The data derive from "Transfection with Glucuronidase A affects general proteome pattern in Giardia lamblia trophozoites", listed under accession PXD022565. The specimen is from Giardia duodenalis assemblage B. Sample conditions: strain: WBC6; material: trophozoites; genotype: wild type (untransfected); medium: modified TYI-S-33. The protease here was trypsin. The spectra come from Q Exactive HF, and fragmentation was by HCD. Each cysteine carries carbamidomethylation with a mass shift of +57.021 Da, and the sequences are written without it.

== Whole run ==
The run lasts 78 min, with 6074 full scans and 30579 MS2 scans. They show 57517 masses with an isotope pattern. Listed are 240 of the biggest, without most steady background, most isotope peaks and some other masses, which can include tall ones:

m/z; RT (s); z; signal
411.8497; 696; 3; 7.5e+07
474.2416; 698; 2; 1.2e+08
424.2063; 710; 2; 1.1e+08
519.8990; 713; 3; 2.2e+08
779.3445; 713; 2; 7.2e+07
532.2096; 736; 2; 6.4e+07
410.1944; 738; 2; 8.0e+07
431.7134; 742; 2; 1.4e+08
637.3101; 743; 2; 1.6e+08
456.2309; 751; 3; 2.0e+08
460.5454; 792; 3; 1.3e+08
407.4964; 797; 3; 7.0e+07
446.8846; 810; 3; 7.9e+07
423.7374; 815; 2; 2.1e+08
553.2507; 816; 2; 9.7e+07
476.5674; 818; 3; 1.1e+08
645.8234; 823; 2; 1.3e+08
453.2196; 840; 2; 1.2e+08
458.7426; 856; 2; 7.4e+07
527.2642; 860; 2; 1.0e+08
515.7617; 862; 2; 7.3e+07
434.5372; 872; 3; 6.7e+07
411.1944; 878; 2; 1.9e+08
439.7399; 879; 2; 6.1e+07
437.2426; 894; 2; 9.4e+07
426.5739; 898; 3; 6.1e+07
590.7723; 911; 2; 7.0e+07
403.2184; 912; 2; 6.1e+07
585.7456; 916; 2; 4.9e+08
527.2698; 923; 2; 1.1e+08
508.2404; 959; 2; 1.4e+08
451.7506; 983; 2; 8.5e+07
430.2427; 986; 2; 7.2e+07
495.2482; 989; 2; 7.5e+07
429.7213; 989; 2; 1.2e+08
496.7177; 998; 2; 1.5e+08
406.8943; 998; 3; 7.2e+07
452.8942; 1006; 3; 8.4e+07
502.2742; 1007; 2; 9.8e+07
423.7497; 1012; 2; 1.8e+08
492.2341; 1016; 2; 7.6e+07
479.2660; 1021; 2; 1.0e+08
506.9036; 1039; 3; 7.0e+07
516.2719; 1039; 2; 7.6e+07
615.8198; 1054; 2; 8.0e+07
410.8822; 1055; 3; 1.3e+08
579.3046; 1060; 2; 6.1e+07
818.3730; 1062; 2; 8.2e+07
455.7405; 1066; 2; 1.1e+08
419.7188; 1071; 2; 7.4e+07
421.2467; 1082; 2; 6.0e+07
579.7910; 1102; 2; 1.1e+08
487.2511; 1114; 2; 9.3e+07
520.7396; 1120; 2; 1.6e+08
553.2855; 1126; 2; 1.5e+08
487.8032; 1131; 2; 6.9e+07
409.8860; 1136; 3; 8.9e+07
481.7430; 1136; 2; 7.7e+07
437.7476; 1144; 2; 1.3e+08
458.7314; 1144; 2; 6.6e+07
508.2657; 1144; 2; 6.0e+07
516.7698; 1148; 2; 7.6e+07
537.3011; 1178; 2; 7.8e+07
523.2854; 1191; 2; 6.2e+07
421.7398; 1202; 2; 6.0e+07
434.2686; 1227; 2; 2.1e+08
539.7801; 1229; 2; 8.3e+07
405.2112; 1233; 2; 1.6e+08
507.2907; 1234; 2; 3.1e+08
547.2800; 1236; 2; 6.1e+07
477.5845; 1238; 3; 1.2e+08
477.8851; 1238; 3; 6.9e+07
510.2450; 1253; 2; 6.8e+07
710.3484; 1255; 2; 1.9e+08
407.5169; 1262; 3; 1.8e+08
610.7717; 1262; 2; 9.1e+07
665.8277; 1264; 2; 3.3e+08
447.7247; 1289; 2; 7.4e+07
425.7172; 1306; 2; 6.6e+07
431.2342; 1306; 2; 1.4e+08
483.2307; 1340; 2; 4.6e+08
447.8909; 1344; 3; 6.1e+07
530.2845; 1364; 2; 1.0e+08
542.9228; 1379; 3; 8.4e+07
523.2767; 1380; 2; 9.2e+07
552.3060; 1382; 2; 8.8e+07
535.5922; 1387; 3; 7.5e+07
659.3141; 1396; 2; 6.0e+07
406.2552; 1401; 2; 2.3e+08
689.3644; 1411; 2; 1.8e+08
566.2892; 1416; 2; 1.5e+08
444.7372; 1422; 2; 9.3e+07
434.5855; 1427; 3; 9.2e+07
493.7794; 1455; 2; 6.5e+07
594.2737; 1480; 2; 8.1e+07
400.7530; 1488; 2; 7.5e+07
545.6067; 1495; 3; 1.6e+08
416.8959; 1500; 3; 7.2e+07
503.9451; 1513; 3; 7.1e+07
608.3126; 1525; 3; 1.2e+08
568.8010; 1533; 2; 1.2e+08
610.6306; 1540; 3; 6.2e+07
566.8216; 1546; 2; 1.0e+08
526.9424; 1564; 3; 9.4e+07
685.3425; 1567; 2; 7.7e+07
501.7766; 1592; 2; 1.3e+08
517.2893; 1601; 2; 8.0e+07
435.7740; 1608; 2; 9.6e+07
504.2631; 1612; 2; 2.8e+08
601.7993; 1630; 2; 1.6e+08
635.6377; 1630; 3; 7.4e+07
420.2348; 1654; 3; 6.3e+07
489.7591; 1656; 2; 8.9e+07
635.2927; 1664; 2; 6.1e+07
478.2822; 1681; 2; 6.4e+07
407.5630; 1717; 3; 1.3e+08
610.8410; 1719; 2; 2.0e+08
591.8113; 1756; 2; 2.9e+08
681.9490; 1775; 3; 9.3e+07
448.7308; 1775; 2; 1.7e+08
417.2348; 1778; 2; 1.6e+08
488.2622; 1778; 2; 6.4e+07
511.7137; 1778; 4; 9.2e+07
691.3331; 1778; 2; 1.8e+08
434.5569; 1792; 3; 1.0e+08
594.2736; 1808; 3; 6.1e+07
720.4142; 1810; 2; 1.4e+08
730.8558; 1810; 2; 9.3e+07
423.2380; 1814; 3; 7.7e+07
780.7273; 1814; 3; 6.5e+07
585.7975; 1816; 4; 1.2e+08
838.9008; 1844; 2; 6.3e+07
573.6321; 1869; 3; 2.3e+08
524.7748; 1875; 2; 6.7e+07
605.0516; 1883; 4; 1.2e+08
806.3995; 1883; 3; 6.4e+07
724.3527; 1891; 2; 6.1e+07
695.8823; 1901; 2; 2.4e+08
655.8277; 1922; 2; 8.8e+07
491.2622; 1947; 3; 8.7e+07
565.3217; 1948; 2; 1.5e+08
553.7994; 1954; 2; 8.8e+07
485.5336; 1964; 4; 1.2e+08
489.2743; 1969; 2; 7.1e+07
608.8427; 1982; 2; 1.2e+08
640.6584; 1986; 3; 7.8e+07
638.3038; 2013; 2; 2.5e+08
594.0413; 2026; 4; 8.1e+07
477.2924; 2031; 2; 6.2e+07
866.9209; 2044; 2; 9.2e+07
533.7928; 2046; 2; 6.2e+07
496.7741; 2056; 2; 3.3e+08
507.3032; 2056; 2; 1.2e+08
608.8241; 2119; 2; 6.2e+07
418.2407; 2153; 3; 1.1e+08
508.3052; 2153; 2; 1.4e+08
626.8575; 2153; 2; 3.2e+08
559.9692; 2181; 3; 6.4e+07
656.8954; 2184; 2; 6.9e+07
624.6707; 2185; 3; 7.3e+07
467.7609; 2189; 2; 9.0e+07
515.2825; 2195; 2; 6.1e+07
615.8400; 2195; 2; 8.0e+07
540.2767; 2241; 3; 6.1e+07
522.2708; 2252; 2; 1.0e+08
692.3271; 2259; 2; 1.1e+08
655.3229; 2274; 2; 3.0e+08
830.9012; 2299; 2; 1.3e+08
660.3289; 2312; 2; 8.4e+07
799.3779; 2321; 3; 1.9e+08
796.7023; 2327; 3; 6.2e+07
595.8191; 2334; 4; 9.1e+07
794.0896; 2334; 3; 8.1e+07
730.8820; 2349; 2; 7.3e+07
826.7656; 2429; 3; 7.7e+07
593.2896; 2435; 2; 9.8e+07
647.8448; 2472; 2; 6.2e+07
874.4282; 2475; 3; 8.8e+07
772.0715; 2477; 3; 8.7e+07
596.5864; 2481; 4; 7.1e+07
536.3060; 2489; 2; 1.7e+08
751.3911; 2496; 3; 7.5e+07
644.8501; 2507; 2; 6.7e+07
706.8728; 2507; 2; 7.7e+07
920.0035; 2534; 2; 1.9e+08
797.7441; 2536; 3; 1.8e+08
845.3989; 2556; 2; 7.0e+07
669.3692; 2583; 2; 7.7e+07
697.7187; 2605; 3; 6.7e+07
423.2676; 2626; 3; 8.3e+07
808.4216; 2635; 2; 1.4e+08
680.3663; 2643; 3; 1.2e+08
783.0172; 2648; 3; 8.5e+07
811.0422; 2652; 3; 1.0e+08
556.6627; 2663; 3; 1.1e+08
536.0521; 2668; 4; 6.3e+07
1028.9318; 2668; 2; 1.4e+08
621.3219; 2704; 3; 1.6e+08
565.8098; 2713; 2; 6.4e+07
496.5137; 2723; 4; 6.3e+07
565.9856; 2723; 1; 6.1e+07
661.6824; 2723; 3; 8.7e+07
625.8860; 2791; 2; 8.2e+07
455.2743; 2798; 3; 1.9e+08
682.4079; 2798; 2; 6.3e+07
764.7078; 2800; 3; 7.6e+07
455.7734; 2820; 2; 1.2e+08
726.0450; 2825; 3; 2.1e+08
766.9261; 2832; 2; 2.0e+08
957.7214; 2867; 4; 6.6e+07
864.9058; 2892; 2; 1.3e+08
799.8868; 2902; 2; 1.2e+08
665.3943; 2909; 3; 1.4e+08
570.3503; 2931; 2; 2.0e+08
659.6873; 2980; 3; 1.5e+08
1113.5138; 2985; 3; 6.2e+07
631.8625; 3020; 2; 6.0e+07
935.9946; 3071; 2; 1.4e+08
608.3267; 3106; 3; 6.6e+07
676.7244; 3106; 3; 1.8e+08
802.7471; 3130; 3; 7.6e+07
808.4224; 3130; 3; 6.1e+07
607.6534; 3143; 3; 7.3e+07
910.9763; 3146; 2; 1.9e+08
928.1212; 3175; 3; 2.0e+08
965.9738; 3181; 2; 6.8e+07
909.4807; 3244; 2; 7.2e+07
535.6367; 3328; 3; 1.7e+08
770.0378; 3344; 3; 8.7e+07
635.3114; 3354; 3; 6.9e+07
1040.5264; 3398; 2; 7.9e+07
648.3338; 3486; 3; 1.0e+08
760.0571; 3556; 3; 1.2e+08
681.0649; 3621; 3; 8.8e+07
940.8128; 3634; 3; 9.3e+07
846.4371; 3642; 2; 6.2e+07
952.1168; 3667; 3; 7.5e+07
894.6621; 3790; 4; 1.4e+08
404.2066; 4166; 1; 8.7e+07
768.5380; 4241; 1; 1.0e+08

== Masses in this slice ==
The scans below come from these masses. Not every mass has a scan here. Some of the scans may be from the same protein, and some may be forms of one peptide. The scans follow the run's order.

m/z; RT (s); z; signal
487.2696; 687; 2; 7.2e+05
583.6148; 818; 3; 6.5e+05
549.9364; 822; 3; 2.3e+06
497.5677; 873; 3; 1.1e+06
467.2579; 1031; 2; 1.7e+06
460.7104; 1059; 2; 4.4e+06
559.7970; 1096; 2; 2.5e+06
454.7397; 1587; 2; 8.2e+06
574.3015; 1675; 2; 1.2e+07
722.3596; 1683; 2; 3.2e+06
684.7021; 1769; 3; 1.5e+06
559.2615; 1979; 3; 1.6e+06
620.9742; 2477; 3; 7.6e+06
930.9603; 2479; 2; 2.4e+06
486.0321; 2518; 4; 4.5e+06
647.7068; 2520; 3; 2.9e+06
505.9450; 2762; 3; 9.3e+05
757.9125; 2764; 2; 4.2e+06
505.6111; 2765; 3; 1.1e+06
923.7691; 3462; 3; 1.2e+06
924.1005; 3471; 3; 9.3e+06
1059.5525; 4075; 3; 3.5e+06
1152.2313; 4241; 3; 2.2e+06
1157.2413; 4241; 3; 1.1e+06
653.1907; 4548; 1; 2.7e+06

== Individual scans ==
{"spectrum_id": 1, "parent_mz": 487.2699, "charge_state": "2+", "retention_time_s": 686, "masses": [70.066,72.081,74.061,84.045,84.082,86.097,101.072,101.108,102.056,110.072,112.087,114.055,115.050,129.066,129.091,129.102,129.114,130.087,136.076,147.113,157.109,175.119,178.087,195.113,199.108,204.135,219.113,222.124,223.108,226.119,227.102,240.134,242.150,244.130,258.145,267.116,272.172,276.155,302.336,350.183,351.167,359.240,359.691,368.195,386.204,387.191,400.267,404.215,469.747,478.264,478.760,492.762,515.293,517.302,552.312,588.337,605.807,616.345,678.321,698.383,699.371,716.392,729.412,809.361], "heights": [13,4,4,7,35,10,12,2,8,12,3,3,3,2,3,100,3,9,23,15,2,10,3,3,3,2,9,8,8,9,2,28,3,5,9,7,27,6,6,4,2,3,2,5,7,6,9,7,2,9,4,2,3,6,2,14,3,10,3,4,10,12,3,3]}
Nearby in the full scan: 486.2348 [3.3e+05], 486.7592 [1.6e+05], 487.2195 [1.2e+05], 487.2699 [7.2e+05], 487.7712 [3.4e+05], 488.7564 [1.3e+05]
What each peak is: y1 at 147.11; y2 at 276.16; y3 at 404.22; y4 at 517.30; y5 at 588.34; y6 at 716.39; b2 at 258.15; b3 at 386.20; b6 at 698.38; y1-18 at 129.10; y1-17 at 130.09; y3-17 at 387.19; y6-17 at 699.37; y6-17^2+ at 350.18; b2-18 at 240.13; b3-18 at 368.20; b5-18 at 552.31; a1 at 102.06; prec-18^2+ at 478.26; prec-17^2+ at 478.76; E-18 immonium at 84.05; K-17 immonium at 84.08; L/I immonium at 86.10; Q immonium at 101.07; K immonium at 101.11
Best candidate: EKQALQEK, 99%
Protein: Chromosome Segregation Family protein (QR46_2645, A0A132NTF7)

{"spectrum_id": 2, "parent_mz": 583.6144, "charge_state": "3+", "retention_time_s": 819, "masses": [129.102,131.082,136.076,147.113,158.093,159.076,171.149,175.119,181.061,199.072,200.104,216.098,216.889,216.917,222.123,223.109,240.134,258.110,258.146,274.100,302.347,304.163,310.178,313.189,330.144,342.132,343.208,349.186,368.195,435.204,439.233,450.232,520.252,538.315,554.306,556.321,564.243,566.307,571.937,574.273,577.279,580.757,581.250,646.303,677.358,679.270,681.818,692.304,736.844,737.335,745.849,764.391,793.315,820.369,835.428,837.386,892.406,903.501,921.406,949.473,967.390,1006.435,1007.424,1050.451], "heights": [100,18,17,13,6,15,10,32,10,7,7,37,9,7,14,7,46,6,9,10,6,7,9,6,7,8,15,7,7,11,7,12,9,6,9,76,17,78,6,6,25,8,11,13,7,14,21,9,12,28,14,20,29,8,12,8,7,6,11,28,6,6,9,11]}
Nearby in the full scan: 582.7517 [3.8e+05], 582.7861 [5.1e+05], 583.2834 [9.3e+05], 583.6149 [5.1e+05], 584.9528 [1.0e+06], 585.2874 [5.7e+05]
What each peak is: y1 at 175.12; y2 at 304.16; y3 at 435.20; y4 at 564.24; y5 at 679.27; y6 at 793.32; y7 at 921.41; y8 at 1050.45; y10^2+ at 646.30; y11^2+ at 681.82; y12^2+ at 745.85; b2 at 258.15; y1-17 at 158.09; y9-18^2+ at 580.76; y9-17^2+ at 581.25; y12-18^2+ at 736.84; y12-17^2+ at 737.34; b2-18 at 240.13; b3-18 at 368.20; b4-18 at 439.23; prec-18^3+ at 577.28; int. QAL at 313.19
Best candidate: EKQALQEKNDEMER at M+1, 99%
Protein: Chromosome Segregation Family protein (QR46_2645, A0A132NTF7)

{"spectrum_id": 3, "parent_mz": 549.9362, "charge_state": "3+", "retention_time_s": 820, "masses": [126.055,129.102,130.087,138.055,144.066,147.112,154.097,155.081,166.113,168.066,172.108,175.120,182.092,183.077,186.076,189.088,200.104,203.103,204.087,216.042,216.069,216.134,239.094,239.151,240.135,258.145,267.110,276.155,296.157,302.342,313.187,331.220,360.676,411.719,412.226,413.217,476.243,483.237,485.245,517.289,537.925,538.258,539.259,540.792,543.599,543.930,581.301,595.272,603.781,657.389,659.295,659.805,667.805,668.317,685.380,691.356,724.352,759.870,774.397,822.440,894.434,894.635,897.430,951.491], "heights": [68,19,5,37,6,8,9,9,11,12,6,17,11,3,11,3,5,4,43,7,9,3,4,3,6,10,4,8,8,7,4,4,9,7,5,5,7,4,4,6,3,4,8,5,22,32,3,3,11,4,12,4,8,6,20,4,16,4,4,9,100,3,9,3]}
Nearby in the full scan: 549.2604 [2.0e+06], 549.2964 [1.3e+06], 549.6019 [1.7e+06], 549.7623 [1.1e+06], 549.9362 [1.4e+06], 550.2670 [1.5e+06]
What each peak is: y1 at 175.12; y2 at 331.22; y2^2+ at 166.11; y4^2+ at 296.16; y5^2+ at 360.68; y8^2+ at 539.26; y9^2+ at 603.78; y10^2+ at 667.81; y11^2+ at 724.35; y11^3+ at 483.24; y12^2+ at 759.87; b2 at 200.10; b3 at 313.19; y9-17^2+ at 595.27; y10-17^2+ at 659.30; b2-18 at 182.09; b2-17 at 183.08; a2 at 172.11; prec-18^3+ at 543.60; prec-17^3+ at 543.93
Best candidate: QALQEKNDEMERR at M+1, 99%
Protein: Chromosome Segregation Family protein (QR46_2645, A0A132NTF7)

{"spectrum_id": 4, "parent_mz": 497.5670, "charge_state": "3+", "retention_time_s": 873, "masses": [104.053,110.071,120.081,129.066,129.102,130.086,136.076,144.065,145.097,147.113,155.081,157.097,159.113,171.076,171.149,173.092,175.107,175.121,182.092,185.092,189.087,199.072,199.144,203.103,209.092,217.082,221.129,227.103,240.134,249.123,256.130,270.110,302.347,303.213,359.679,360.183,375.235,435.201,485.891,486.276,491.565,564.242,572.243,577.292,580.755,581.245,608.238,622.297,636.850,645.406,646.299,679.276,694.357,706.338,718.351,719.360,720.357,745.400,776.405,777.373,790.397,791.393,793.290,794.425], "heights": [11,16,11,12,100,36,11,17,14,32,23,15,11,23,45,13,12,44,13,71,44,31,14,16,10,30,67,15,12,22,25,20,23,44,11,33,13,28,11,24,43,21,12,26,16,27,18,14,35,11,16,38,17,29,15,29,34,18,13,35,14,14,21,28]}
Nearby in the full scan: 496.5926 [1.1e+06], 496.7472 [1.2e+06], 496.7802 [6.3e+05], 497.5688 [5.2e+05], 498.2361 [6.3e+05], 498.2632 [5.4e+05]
What each peak is: y1 at 175.12; y3 at 435.20; y4 at 564.24; y5 at 679.28; y10^2+ at 646.30; y9-18^2+ at 580.76; y9-17^2+ at 581.25; b2-18 at 182.09; prec-18^3+ at 491.57; M immonium at 104.05
Best candidate: QALQEKNDEMER, 90%
Protein: Chromosome Segregation Family protein (QR46_2645, A0A132NTF7)

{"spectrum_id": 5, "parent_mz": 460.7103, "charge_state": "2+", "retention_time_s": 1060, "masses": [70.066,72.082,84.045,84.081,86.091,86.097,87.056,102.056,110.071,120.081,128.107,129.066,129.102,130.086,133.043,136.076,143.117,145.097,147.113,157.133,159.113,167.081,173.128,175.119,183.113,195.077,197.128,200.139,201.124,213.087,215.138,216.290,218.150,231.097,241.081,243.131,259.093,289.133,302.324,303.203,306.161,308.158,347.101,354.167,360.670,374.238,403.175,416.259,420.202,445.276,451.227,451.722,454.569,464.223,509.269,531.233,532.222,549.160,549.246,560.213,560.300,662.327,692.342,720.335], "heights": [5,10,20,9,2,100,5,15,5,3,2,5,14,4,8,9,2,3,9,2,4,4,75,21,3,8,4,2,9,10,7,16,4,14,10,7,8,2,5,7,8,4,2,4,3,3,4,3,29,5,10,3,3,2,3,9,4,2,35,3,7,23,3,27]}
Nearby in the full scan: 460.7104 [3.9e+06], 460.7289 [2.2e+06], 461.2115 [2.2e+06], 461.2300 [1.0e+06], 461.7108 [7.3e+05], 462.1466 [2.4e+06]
What each peak is: y1 at 175.12; y2 at 306.16; y3 at 420.20; y4 at 549.25; y5 at 662.33; b2 at 259.09; y2-17 at 289.13; y3-17 at 403.18; y4-18 at 531.23; y4-17 at 532.22; b2-18 at 241.08; b3-18 at 354.17; a1 at 102.06; a2 at 231.10; E-18 immonium at 84.05; L/I immonium at 86.10; N immonium at 87.06
Best candidate: EELENMR, 99%
Protein: Chromosome Segregation Family protein (QR46_2645, A0A132NTF7)
Likely also present: SICDAAGVK/2 at m/z 460.73, with y1 at 147.11; b2 at 201.12; y3 at 303.20; y4 at 374.24; y5 at 445.28; y6 at 560.30; y7 at 720.34

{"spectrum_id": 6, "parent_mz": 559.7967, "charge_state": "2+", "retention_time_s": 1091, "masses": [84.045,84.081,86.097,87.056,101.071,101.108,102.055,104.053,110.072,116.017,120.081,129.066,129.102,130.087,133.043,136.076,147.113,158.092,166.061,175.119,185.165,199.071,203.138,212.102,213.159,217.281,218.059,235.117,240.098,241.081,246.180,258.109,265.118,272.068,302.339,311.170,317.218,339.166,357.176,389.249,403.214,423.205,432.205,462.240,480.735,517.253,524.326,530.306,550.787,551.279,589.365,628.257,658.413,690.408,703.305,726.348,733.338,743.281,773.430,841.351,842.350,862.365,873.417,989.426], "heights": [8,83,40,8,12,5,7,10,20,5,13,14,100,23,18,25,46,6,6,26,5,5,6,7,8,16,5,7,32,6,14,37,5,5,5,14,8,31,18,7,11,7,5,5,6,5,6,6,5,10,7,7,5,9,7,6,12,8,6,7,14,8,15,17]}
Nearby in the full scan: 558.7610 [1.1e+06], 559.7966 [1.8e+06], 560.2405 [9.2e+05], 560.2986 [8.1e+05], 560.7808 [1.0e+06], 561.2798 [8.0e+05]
What each peak is: y1 at 147.11; y2 at 246.18; y3 at 317.22; y6 at 658.41; y7 at 773.43; b2 at 218.06; b6 at 703.31; b8 at 873.42; y1-18 at 129.10; y1-17 at 130.09; a1 at 133.04; prec-18^2+ at 550.79; prec-17^2+ at 551.28; E-18 immonium at 84.05; K-17 immonium at 84.08; L/I immonium at 86.10; K immonium at 101.11; E immonium at 102.06
Best candidate: CGKDLEVAVK, 99%
Protein: Chromosome Segregation Family protein (QR46_2645, A0A132NTF7)

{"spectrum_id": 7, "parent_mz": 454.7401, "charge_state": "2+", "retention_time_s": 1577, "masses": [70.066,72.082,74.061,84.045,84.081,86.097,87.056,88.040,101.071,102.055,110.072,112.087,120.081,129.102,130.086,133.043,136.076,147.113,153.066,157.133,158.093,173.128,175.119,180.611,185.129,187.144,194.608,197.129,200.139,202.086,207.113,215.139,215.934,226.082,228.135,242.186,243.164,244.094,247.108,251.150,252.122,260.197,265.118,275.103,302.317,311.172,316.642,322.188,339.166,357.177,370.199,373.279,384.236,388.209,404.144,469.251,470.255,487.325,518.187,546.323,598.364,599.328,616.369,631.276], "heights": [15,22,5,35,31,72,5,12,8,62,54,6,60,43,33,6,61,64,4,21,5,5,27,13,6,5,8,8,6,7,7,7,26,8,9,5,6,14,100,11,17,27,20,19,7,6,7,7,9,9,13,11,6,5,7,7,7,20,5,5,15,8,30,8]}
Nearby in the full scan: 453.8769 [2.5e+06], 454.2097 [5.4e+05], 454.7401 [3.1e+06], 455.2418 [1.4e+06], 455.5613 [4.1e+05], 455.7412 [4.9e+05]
What each peak is: y1 at 147.11; y2 at 260.20; y3 at 373.28; y4 at 487.33; y5 at 616.37; y1-18 at 129.10; y1-17 at 130.09; y2-18 at 242.19; b2-18 at 275.10; b3-18 at 404.14; b4-18 at 518.19; b5-18 at 631.28; a1 at 102.06; a2 at 265.12; int. ENL-18 at 339.17; int. ENL at 357.18; E-18 immonium at 84.05; K-17 immonium at 84.08; L/I immonium at 86.10; N immonium at 87.06; Y immonium at 136.08
Best candidate: EYENLLK, 99%
Protein: Chromosome Segregation Family protein (QR46_2645, A0A132NTF7)

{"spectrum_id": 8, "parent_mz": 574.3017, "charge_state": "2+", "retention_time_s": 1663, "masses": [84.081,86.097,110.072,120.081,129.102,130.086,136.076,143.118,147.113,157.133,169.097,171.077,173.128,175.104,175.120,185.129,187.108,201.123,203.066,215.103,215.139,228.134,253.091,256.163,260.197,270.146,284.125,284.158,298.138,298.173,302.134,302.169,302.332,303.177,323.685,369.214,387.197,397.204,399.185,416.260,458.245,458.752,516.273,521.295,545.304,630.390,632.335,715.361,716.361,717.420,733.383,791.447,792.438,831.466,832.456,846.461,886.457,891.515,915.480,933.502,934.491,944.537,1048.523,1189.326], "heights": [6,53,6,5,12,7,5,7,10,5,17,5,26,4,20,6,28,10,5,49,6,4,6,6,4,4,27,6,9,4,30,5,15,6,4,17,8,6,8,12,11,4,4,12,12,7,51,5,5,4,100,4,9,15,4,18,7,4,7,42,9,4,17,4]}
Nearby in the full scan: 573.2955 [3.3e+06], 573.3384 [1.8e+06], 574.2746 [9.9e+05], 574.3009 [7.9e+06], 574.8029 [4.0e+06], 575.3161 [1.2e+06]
What each peak is: y1 at 175.12; y2 at 303.18; y3 at 416.26; y4 at 545.30; y5 at 632.34; y6 at 733.38; y7 at 846.46; y8 at 933.50; y9 at 1048.52; b2 at 215.10; b3 at 302.13; b5 at 516.27; y6-17 at 716.36; y8-18 at 915.48; y8-18^2+ at 458.25; b3-18 at 284.13; b4-18 at 397.20; a2 at 187.11; int. SL-28 at 173.13; int. SL at 201.12; int. DS at 203.07; int. LT at 215.14; int. SLT-18 at 284.16; int. SLT at 302.17; L/I immonium at 86.10
Best candidate: VDSLTSELQR, 99%
Protein: Chromosome Segregation Family protein (QR46_2645, A0A132NTF7)

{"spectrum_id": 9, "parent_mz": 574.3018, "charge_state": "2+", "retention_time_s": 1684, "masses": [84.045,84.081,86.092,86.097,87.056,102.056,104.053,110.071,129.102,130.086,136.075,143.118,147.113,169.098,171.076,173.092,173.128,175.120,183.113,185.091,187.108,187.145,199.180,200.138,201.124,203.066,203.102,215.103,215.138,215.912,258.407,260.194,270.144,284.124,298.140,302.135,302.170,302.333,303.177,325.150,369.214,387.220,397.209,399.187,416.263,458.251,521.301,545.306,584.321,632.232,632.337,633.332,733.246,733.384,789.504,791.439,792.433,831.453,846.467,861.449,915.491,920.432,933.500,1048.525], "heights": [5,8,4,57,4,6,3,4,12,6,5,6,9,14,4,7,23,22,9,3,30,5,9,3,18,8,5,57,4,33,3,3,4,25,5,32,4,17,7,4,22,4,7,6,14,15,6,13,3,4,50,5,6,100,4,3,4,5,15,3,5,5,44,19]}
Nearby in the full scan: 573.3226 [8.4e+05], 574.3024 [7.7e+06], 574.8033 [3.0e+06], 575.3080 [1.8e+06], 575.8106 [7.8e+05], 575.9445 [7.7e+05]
Same precursor as scan 8 and at about the same time. Recurring here: scan 8's y2, y3, y4, y5, y6, y7, y8 and y9.
What each peak is: y1 at 175.12; y2 at 303.18; y3 at 416.26; y4 at 545.31; y5 at 632.34; y6 at 733.38; y7 at 846.47; y8 at 933.50; y9 at 1048.53; b2 at 215.10; b3 at 302.14; y8-18 at 915.49; y8-18^2+ at 458.25; b3-18 at 284.12; b4-18 at 397.21; a2 at 187.11; int. SL-28 at 173.13; int. SL-18 at 183.11; int. LT-28 at 187.15; int. SL at 201.12; int. DS at 203.07; int. LT at 215.14; int. SLT at 302.17; E-18 immonium at 84.05; L/I immonium at 86.10; E immonium at 102.06
Best candidate: VDSLTSELQR, 99%
Protein: Chromosome Segregation Family protein (QR46_2645, A0A132NTF7)

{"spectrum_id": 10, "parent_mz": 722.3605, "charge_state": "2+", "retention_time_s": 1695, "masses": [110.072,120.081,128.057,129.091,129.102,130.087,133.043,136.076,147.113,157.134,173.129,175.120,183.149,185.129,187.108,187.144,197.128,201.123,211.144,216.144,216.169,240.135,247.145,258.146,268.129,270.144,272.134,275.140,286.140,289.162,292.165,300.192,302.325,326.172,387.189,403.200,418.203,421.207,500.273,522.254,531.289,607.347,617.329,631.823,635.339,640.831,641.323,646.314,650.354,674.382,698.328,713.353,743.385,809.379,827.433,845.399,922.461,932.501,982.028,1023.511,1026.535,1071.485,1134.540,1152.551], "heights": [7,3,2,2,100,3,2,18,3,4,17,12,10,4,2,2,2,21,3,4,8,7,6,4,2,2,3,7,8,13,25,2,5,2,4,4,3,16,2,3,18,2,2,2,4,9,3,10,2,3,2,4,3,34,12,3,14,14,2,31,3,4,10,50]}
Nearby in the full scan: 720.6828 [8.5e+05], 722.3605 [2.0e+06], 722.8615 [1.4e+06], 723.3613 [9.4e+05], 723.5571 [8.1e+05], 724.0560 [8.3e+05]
What each peak is: y1 at 175.12; y2 at 289.16; y3 at 418.20; y4 at 531.29; y5 at 646.31; y6 at 809.38; y7 at 922.46; y8 at 1023.51; y9 at 1152.55; y10^2+ at 640.83; b2 at 292.17; b3 at 421.21; b4 at 522.25; b5 at 635.34; y2-17 at 272.13; y9-18 at 1134.54; y10-18^2+ at 631.82; b2-17 at 275.14; b3-18 at 403.20; b5-18 at 617.33; a5 at 607.35; prec-18^2+ at 713.35; int. KE-18 at 240.14; int. KE at 258.15; Y immonium at 136.08
Best candidate: YKETIYDLENR, 99%
Protein: Chromosome Segregation Family protein (QR46_2645, A0A132NTF7)

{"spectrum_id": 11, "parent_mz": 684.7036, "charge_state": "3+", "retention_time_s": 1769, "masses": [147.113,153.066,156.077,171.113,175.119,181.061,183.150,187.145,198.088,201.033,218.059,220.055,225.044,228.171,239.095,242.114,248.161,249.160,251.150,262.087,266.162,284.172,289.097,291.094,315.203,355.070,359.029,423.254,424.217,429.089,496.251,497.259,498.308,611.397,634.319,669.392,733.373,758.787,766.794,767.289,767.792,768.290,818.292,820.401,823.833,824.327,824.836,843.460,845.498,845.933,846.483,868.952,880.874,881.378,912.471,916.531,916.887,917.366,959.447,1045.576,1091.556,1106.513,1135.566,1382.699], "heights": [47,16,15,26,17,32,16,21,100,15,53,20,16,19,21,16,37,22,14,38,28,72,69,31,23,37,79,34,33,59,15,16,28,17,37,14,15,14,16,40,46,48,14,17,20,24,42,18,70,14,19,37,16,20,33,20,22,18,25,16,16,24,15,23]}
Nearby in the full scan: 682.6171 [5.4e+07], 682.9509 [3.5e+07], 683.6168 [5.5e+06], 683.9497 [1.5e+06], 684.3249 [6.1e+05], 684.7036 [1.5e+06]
What each peak is: no assignments
Best candidate: no confident match

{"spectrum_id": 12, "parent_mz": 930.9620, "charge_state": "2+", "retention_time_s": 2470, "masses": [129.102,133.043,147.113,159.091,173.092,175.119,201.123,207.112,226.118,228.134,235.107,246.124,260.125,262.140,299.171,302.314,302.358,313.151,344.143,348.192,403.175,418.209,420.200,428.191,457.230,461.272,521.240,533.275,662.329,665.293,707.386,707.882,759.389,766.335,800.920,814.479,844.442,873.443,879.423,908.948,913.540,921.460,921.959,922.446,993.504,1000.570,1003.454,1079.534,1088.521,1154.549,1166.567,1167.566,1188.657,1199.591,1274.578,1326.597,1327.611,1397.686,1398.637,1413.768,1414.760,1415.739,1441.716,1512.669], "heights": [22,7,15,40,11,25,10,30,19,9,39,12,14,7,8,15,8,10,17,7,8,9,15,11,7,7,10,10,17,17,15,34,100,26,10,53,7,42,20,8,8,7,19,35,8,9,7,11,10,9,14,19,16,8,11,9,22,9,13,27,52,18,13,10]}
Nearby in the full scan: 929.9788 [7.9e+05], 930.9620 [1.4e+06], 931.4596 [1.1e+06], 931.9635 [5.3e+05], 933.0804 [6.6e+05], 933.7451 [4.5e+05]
Relative to scan 5, this peptide measures about 940.50 Da heavier. Recurring here: scan 5's y1, y3 and y5. Moved by the same mass: scan 5's b2 to 1199.59 (b10 here).
What each peak is: y1 at 175.12; y3 at 420.20; y5 at 662.33; y12^2+ at 759.39; y14^2+ at 873.44; b3 at 344.14; b4 at 457.23; b10 at 1199.59; b12 at 1441.72; y3-17 at 403.18; y10-17 at 1274.58; a2 at 201.12; prec-18^2+ at 921.96; prec-17^2+ at 922.45
Best candidate: DLDLLTNREELENMR, 90%
Protein: Chromosome Segregation Family protein (QR46_2645, A0A132NTF7)
Likely also present: SFLNACSSLITGSCVDK/2 at m/z 929.94, with y1 at 147.11; b2 at 235.11; y2 at 262.14; b3 at 348.19; y4 at 521.24; b5 at 533.28; y6 at 665.29; y7 at 766.34; y8 at 879.42; y10 at 1079.53; y11 at 1166.57; y12 at 1326.60

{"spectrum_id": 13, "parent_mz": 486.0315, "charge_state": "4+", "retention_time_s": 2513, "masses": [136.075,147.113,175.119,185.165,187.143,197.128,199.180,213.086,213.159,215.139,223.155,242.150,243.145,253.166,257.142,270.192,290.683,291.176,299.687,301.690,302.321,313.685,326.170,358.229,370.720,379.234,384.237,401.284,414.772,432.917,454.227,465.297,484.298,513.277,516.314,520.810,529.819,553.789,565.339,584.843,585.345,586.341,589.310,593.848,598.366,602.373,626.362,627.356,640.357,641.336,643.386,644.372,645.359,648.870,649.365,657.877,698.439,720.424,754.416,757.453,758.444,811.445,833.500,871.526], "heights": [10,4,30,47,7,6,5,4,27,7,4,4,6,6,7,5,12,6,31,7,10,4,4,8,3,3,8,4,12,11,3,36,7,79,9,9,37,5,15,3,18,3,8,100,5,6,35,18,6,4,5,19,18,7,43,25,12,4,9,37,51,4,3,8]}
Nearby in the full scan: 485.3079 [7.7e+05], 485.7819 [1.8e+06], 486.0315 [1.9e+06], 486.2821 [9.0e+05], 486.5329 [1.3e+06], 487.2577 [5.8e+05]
What each peak is: y1 at 175.12; y5 at 602.37; y5^2+ at 301.69; y6^2+ at 358.23; y7^2+ at 414.77; y8^2+ at 465.30; y9^2+ at 529.82; y10^2+ at 565.34; y11^2+ at 593.85; y12^2+ at 657.88; b2 at 270.19; b3 at 384.24; b4 at 513.28; b4^2+ at 257.14; b5 at 626.36; b5^2+ at 313.69; b6 at 754.42; b7 at 811.45; y4-17 at 484.30; y5-17 at 585.35; y9-18^2+ at 520.81; y11-18^2+ at 584.84; y12-18^2+ at 648.87; y12-17^2+ at 649.37; b2-17 at 253.17; a5 at 598.37; int. TL-28 at 187.14; int. TL-18 at 197.13; int. TL at 215.14; int. LQ at 242.15
Best candidate: LRNELQGAETLITGLRR at M+1, 99%
Protein: Chromosome Segregation Family protein (QR46_2645, A0A132NTF7)

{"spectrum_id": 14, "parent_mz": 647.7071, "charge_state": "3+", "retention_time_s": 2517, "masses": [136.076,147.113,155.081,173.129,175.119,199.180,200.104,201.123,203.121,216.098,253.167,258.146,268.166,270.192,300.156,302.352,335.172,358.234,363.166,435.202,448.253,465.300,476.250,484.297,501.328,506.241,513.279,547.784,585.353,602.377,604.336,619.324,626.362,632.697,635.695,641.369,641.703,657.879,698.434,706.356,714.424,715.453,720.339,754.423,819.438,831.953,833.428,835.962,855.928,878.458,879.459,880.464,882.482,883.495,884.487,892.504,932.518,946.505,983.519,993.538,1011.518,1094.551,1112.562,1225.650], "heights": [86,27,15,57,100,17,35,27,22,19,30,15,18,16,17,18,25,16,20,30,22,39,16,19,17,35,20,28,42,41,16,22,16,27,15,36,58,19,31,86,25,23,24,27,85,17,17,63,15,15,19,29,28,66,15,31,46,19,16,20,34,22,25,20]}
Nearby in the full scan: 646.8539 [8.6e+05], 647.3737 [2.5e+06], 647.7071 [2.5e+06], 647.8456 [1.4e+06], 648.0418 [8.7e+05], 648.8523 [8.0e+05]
What each peak is: y1 at 175.12; y4 at 501.33; y5 at 602.38; y6 at 715.45; y6^2+ at 358.23; y8^2+ at 465.30; y12^2+ at 657.88; y13^2+ at 714.42; y15^2+ at 835.96; b2 at 270.19; b4 at 513.28; b5 at 626.36; b6 at 754.42; b8 at 882.48; b9 at 1011.52; b10 at 1112.56; b11 at 1225.65; b16^2+ at 883.50; y4-17 at 484.30; y5-17 at 585.35; y6-17 at 698.43; b2-17 at 253.17; b10-18 at 1094.55; b10-18^2+ at 547.78; b11-18^2+ at 604.34; prec-18^3+ at 641.37; prec-17^3+ at 641.70
Best candidate: LRNELQGAETLITGLRR at M+1, 99%
Protein: Chromosome Segregation Family protein (QR46_2645, A0A132NTF7)

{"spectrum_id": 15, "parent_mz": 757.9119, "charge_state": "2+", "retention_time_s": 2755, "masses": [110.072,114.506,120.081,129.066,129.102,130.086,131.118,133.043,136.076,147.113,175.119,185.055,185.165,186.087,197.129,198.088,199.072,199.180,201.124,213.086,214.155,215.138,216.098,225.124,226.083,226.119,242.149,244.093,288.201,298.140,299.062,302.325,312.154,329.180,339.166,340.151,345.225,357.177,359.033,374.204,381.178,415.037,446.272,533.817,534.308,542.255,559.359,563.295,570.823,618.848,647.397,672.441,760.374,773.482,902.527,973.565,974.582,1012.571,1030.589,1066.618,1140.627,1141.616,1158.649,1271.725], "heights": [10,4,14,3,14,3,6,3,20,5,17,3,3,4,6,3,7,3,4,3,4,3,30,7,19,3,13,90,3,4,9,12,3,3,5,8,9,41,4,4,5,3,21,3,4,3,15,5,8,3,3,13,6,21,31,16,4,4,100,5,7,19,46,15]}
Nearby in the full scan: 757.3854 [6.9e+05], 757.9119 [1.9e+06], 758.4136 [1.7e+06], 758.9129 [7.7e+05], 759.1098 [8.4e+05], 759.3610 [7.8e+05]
What each peak is: y1 at 175.12; y2 at 288.20; y3 at 345.23; y4 at 446.27; y5 at 559.36; y6 at 672.44; y7 at 773.48; y8 at 902.53; y9 at 973.57; y10 at 1030.59; y11 at 1158.65; y12 at 1271.73; b2 at 244.09; b3 at 357.18; b5 at 542.26; y10-18 at 1012.57; y11-18 at 1140.63; y11-17 at 1141.62; y11-18^2+ at 570.82; b2-18 at 226.08; b3-18 at 339.17; b3-17 at 340.15; a2 at 216.10; a3 at 329.18; int. GA at 129.07; int. QG at 186.09; int. TL-18 at 197.13; int. LQ-28 at 214.16; int. TL at 215.14; int. LQ at 242.15
Best candidate: NELQGAETLITGLR, 99%
Protein: Chromosome Segregation Family protein (QR46_2645, A0A132NTF7)

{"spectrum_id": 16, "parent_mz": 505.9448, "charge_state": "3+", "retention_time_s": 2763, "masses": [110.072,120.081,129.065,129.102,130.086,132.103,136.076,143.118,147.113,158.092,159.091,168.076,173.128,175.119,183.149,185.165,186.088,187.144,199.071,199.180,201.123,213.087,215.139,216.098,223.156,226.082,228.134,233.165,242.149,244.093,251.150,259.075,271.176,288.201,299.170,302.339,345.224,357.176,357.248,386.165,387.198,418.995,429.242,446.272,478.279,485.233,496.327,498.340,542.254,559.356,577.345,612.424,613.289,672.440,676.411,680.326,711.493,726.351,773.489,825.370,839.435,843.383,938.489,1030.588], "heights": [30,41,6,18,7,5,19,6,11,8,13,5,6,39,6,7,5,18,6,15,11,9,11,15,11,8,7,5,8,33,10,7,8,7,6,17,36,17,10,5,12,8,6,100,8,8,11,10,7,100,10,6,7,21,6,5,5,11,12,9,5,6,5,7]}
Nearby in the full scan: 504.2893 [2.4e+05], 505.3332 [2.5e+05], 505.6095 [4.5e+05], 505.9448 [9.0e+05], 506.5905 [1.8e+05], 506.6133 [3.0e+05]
What each peak is: y1 at 175.12; y2 at 288.20; y3 at 345.22; y4 at 446.27; y5 at 559.36; y6 at 672.44; y7 at 773.49; y10 at 1030.59; b2 at 244.09; b3 at 357.18; b4 at 485.23; b5 at 542.25; b6 at 613.29; b8 at 843.38; y1-17 at 158.09; y2-17 at 271.18; y4-17 at 429.24; y9-18^2+ at 478.28; b2-18 at 226.08; b8-18 at 825.37; a2 at 216.10; int. GA at 129.07; int. QG at 186.09; int. TL-28 at 187.14; int. TL at 215.14; int. LQ at 242.15; int. LQG at 299.17; int. QGAE at 386.17
Best candidate: NELQGAETLITGLR at M+1, 99%
Protein: Chromosome Segregation Family protein (QR46_2645, A0A132NTF7)

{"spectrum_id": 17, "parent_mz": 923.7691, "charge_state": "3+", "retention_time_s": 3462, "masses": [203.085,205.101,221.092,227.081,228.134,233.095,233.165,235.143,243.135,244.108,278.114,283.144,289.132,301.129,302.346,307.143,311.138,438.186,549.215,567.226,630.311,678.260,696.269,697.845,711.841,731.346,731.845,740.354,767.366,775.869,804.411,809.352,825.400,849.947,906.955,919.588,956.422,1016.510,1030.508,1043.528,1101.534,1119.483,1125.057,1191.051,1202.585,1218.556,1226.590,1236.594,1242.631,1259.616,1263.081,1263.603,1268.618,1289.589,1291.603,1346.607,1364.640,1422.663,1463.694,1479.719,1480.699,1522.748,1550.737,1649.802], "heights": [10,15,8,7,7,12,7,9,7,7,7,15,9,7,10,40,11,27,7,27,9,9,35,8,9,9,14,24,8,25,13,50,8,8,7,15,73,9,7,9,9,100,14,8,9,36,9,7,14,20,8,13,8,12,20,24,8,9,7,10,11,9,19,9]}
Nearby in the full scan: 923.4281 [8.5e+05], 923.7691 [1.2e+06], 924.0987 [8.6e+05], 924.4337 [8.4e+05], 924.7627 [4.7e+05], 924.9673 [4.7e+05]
What each peak is: y2 at 307.14; y3 at 438.19; y4 at 567.23; y5 at 696.27; y6 at 809.35; y7 at 956.42; y8 at 1119.48; y9 at 1218.56; y10 at 1289.59; y11 at 1346.61; y22^2+ at 1263.08; y23^2+ at 1291.60; b2 at 244.11; b3 at 301.13; b7 at 804.41; b9 at 1030.51; b10 at 1101.53; b11 at 1202.59; b12 at 1259.62; b12^2+ at 630.31; b13 at 1422.66; b13^2+ at 711.84; b14^2+ at 740.35; b15 at 1550.74; b15^2+ at 775.87; b16 at 1649.80; b16^2+ at 825.40; y2-18 at 289.13; y4-18 at 549.22; y5-18 at 678.26; b14-18^2+ at 731.35; b14-17^2+ at 731.85; b15-17^2+ at 767.37; a15 at 1522.75; int. GY at 221.09; int. GAV at 228.13; int. LE at 243.14; int. GYG at 278.11; int. YF-28 at 283.14; int. YF at 311.14
Best candidate: WGGSFIRPEATGYGAVYFLEEMCK at M+1, 99%

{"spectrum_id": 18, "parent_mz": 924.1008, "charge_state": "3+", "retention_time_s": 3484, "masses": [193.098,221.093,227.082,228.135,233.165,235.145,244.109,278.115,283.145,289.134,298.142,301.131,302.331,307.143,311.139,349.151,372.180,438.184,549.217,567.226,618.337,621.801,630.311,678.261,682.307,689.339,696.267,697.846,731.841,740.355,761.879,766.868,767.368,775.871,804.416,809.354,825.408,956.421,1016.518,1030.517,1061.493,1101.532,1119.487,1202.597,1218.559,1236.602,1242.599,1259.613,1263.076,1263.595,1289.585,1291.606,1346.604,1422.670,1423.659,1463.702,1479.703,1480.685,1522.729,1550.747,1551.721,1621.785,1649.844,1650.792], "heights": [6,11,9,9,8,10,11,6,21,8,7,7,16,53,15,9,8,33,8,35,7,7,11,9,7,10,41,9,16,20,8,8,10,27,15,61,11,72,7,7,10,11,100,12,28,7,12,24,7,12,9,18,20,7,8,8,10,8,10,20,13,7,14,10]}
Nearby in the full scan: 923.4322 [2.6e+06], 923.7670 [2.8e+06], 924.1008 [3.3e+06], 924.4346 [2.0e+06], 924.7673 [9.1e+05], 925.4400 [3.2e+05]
What each peak is: y2 at 307.14; y3 at 438.18; y4 at 567.23; y5 at 696.27; y6 at 809.35; y7 at 956.42; y8 at 1119.49; y9 at 1218.56; y10 at 1289.59; y11 at 1346.60; y23^2+ at 1291.61; b2 at 244.11; b3 at 301.13; b7 at 804.42; b9 at 1030.52; b11 at 1202.60; b12 at 1259.61; b12^2+ at 630.31; b13 at 1422.67; b14 at 1479.70; b14^2+ at 740.36; b15 at 1550.75; b15^2+ at 775.87; b16^2+ at 825.41; y2-18 at 289.13; y4-18 at 549.22; y5-18 at 678.26; b12-17 at 1242.60; b12-17^2+ at 621.80; b14-17^2+ at 731.84; b15-18^2+ at 766.87; b15-17^2+ at 767.37; int. GY-28 at 193.10; int. GY at 221.09; int. GAV at 228.14; int. GYG at 278.12; int. YF-28 at 283.15; int. PEA at 298.14; int. YF at 311.14; int. GGSF at 349.15
Best candidate: WGGSFIRPEATGYGAVYFLEEMCK at M+2, 99%

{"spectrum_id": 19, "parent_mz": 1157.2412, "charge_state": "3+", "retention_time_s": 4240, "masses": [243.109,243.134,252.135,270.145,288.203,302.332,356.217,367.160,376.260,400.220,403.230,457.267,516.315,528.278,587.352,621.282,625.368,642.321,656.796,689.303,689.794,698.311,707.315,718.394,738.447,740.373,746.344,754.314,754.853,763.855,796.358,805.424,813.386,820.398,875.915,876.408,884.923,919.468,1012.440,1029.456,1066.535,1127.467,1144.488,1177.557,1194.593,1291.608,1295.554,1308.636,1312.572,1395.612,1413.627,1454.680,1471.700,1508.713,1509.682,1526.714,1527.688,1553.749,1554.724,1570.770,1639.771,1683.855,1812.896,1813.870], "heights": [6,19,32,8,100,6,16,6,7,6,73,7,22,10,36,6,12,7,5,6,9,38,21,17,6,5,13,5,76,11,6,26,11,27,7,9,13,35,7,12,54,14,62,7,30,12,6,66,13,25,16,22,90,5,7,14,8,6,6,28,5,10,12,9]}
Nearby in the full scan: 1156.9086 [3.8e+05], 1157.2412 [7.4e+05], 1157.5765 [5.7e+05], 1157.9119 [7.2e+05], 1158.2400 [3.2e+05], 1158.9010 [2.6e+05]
What each peak is: y2 at 288.20; y3 at 403.23; y4 at 516.32; y5 at 587.35; y6 at 718.39; y7 at 805.42; y8 at 919.47; y9 at 1066.54; y10 at 1194.59; y11 at 1308.64; y12 at 1471.70; y13 at 1570.77; y14 at 1683.86; y15 at 1812.90; b4 at 400.22; b5 at 528.28; b6 at 642.32; b8 at 813.39; b10 at 1029.46; b11 at 1144.49; y11-17 at 1291.61; y12-17 at 1454.68; y13-17 at 1553.75; b8-17 at 796.36; b10-17 at 1012.44; b11-17 at 1127.47; int. QN at 243.11; int. IE at 243.13; int. LIE at 356.22; int. TLIE at 457.27
Best candidate: ITGQQNGNSEDP(+15.99)ATLIELVYNQFNSMAIDLR at M+2, 90%
Protein: Chromosome Segregation Family protein (QR46_2645, A0A132NTF7)

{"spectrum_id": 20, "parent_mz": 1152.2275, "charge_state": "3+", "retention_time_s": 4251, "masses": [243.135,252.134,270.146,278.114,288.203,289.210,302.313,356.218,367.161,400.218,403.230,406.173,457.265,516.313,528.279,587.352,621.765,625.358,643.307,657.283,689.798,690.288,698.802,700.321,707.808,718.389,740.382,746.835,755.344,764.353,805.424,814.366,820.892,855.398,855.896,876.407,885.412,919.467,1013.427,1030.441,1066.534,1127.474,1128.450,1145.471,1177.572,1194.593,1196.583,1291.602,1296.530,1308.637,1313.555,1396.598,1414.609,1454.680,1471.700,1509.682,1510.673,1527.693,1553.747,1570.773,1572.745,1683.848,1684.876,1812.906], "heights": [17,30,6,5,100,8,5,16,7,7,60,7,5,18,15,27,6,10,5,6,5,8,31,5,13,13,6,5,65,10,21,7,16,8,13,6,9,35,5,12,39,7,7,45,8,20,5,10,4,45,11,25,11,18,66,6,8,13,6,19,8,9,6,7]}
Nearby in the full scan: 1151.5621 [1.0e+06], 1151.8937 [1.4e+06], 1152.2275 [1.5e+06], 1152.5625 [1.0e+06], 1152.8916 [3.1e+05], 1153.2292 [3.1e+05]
What each peak is: y2 at 288.20; y3 at 403.23; y4 at 516.31; y5 at 587.35; y6 at 718.39; y7 at 805.42; y8 at 919.47; y9 at 1066.53; y10 at 1194.59; y11 at 1308.64; y12 at 1471.70; y13 at 1570.77; y14 at 1683.85; y15 at 1812.91; b4 at 400.22; b5 at 528.28; b6 at 643.31; b7 at 700.32; b8 at 814.37; b10 at 1030.44; b11 at 1145.47; b13 at 1313.56; b14 at 1414.61; b15 at 1527.69; y10-17 at 1177.57; y11-17 at 1291.60; y12-17 at 1454.68; y13-17 at 1553.75; b10-17 at 1013.43; b11-17 at 1128.45; b13-17 at 1296.53; b14-18 at 1396.60; b15-18 at 1509.68; b15-17 at 1510.67; int. IE at 243.14; int. PAT-18 at 252.13; int. PAT at 270.15; int. YN at 278.11; int. LIE at 356.22; int. YNQ at 406.17; int. TLIE at 457.27; int. PATLIE at 625.36
Best candidate: ITGQQN(+0.98)GNSEDPATLIELVYNQFNSMAIDLR at M+2, 90%
Protein: Chromosome Segregation Family protein (QR46_2645, A0A132NTF7)

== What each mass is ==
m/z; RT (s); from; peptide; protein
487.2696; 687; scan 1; EKQALQEK; Chromosome Segregation Family protein (A0A132NTF7)
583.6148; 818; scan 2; EKQALQEKNDEMER at M+1; Chromosome Segregation Family protein (A0A132NTF7)
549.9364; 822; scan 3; QALQEKNDEMERR at M+1; Chromosome Segregation Family protein (A0A132NTF7)
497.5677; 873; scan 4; QALQEKNDEMER; Chromosome Segregation Family protein (A0A132NTF7)
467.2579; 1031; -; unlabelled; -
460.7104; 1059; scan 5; EELENMR; Chromosome Segregation Family protein (A0A132NTF7)
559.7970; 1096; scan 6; CGKDLEVAVK; Chromosome Segregation Family protein (A0A132NTF7)
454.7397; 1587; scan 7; EYENLLK; Chromosome Segregation Family protein (A0A132NTF7)
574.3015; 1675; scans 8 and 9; VDSLTSELQR; Chromosome Segregation Family protein (A0A132NTF7)
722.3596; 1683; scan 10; YKETIYDLENR; Chromosome Segregation Family protein (A0A132NTF7)
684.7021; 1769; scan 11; unlabelled; -
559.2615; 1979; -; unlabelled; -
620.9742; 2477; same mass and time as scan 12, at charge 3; DLDLLTNREELENMR; Chromosome Segregation Family protein (A0A132NTF7)
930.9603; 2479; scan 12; DLDLLTNREELENMR; Chromosome Segregation Family protein (A0A132NTF7)
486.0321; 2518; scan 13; LRNELQGAETLITGLRR at M+1; Chromosome Segregation Family protein (A0A132NTF7)
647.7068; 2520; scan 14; LRNELQGAETLITGLRR at M+1; Chromosome Segregation Family protein (A0A132NTF7)
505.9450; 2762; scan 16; NELQGAETLITGLR at M+1; Chromosome Segregation Family protein (A0A132NTF7)
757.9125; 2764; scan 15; NELQGAETLITGLR; Chromosome Segregation Family protein (A0A132NTF7)
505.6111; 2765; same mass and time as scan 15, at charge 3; NELQGAETLITGLR; Chromosome Segregation Family protein (A0A132NTF7)
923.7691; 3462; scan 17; WGGSFIRPEATGYGAVYFLEEMCK at M+1; -
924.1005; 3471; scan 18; WGGSFIRPEATGYGAVYFLEEMCK at M+2; -
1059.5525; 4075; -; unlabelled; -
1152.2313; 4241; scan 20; ITGQQN(+0.98)GNSEDPATLIELVYNQFNSMAIDLR at M+2; Chromosome Segregation Family protein (A0A132NTF7)
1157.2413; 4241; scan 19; ITGQQNGNSEDP(+15.99)ATLIELVYNQFNSMAIDLR at M+2; Chromosome Segregation Family protein (A0A132NTF7)
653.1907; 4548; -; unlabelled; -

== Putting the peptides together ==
- Scans 1, 2, 3, 4, 5, 6, 7, 8, 9, 10, 12, 13, 14, 15, 16, 19 and 20: 13 peptides of Chromosome Segregation Family protein (QR46_2645, A0A132NTF7). These scans cover residues 321-335, 383-414, 429-459, 472-491, 507-517 and 524-530 of its 563 residues.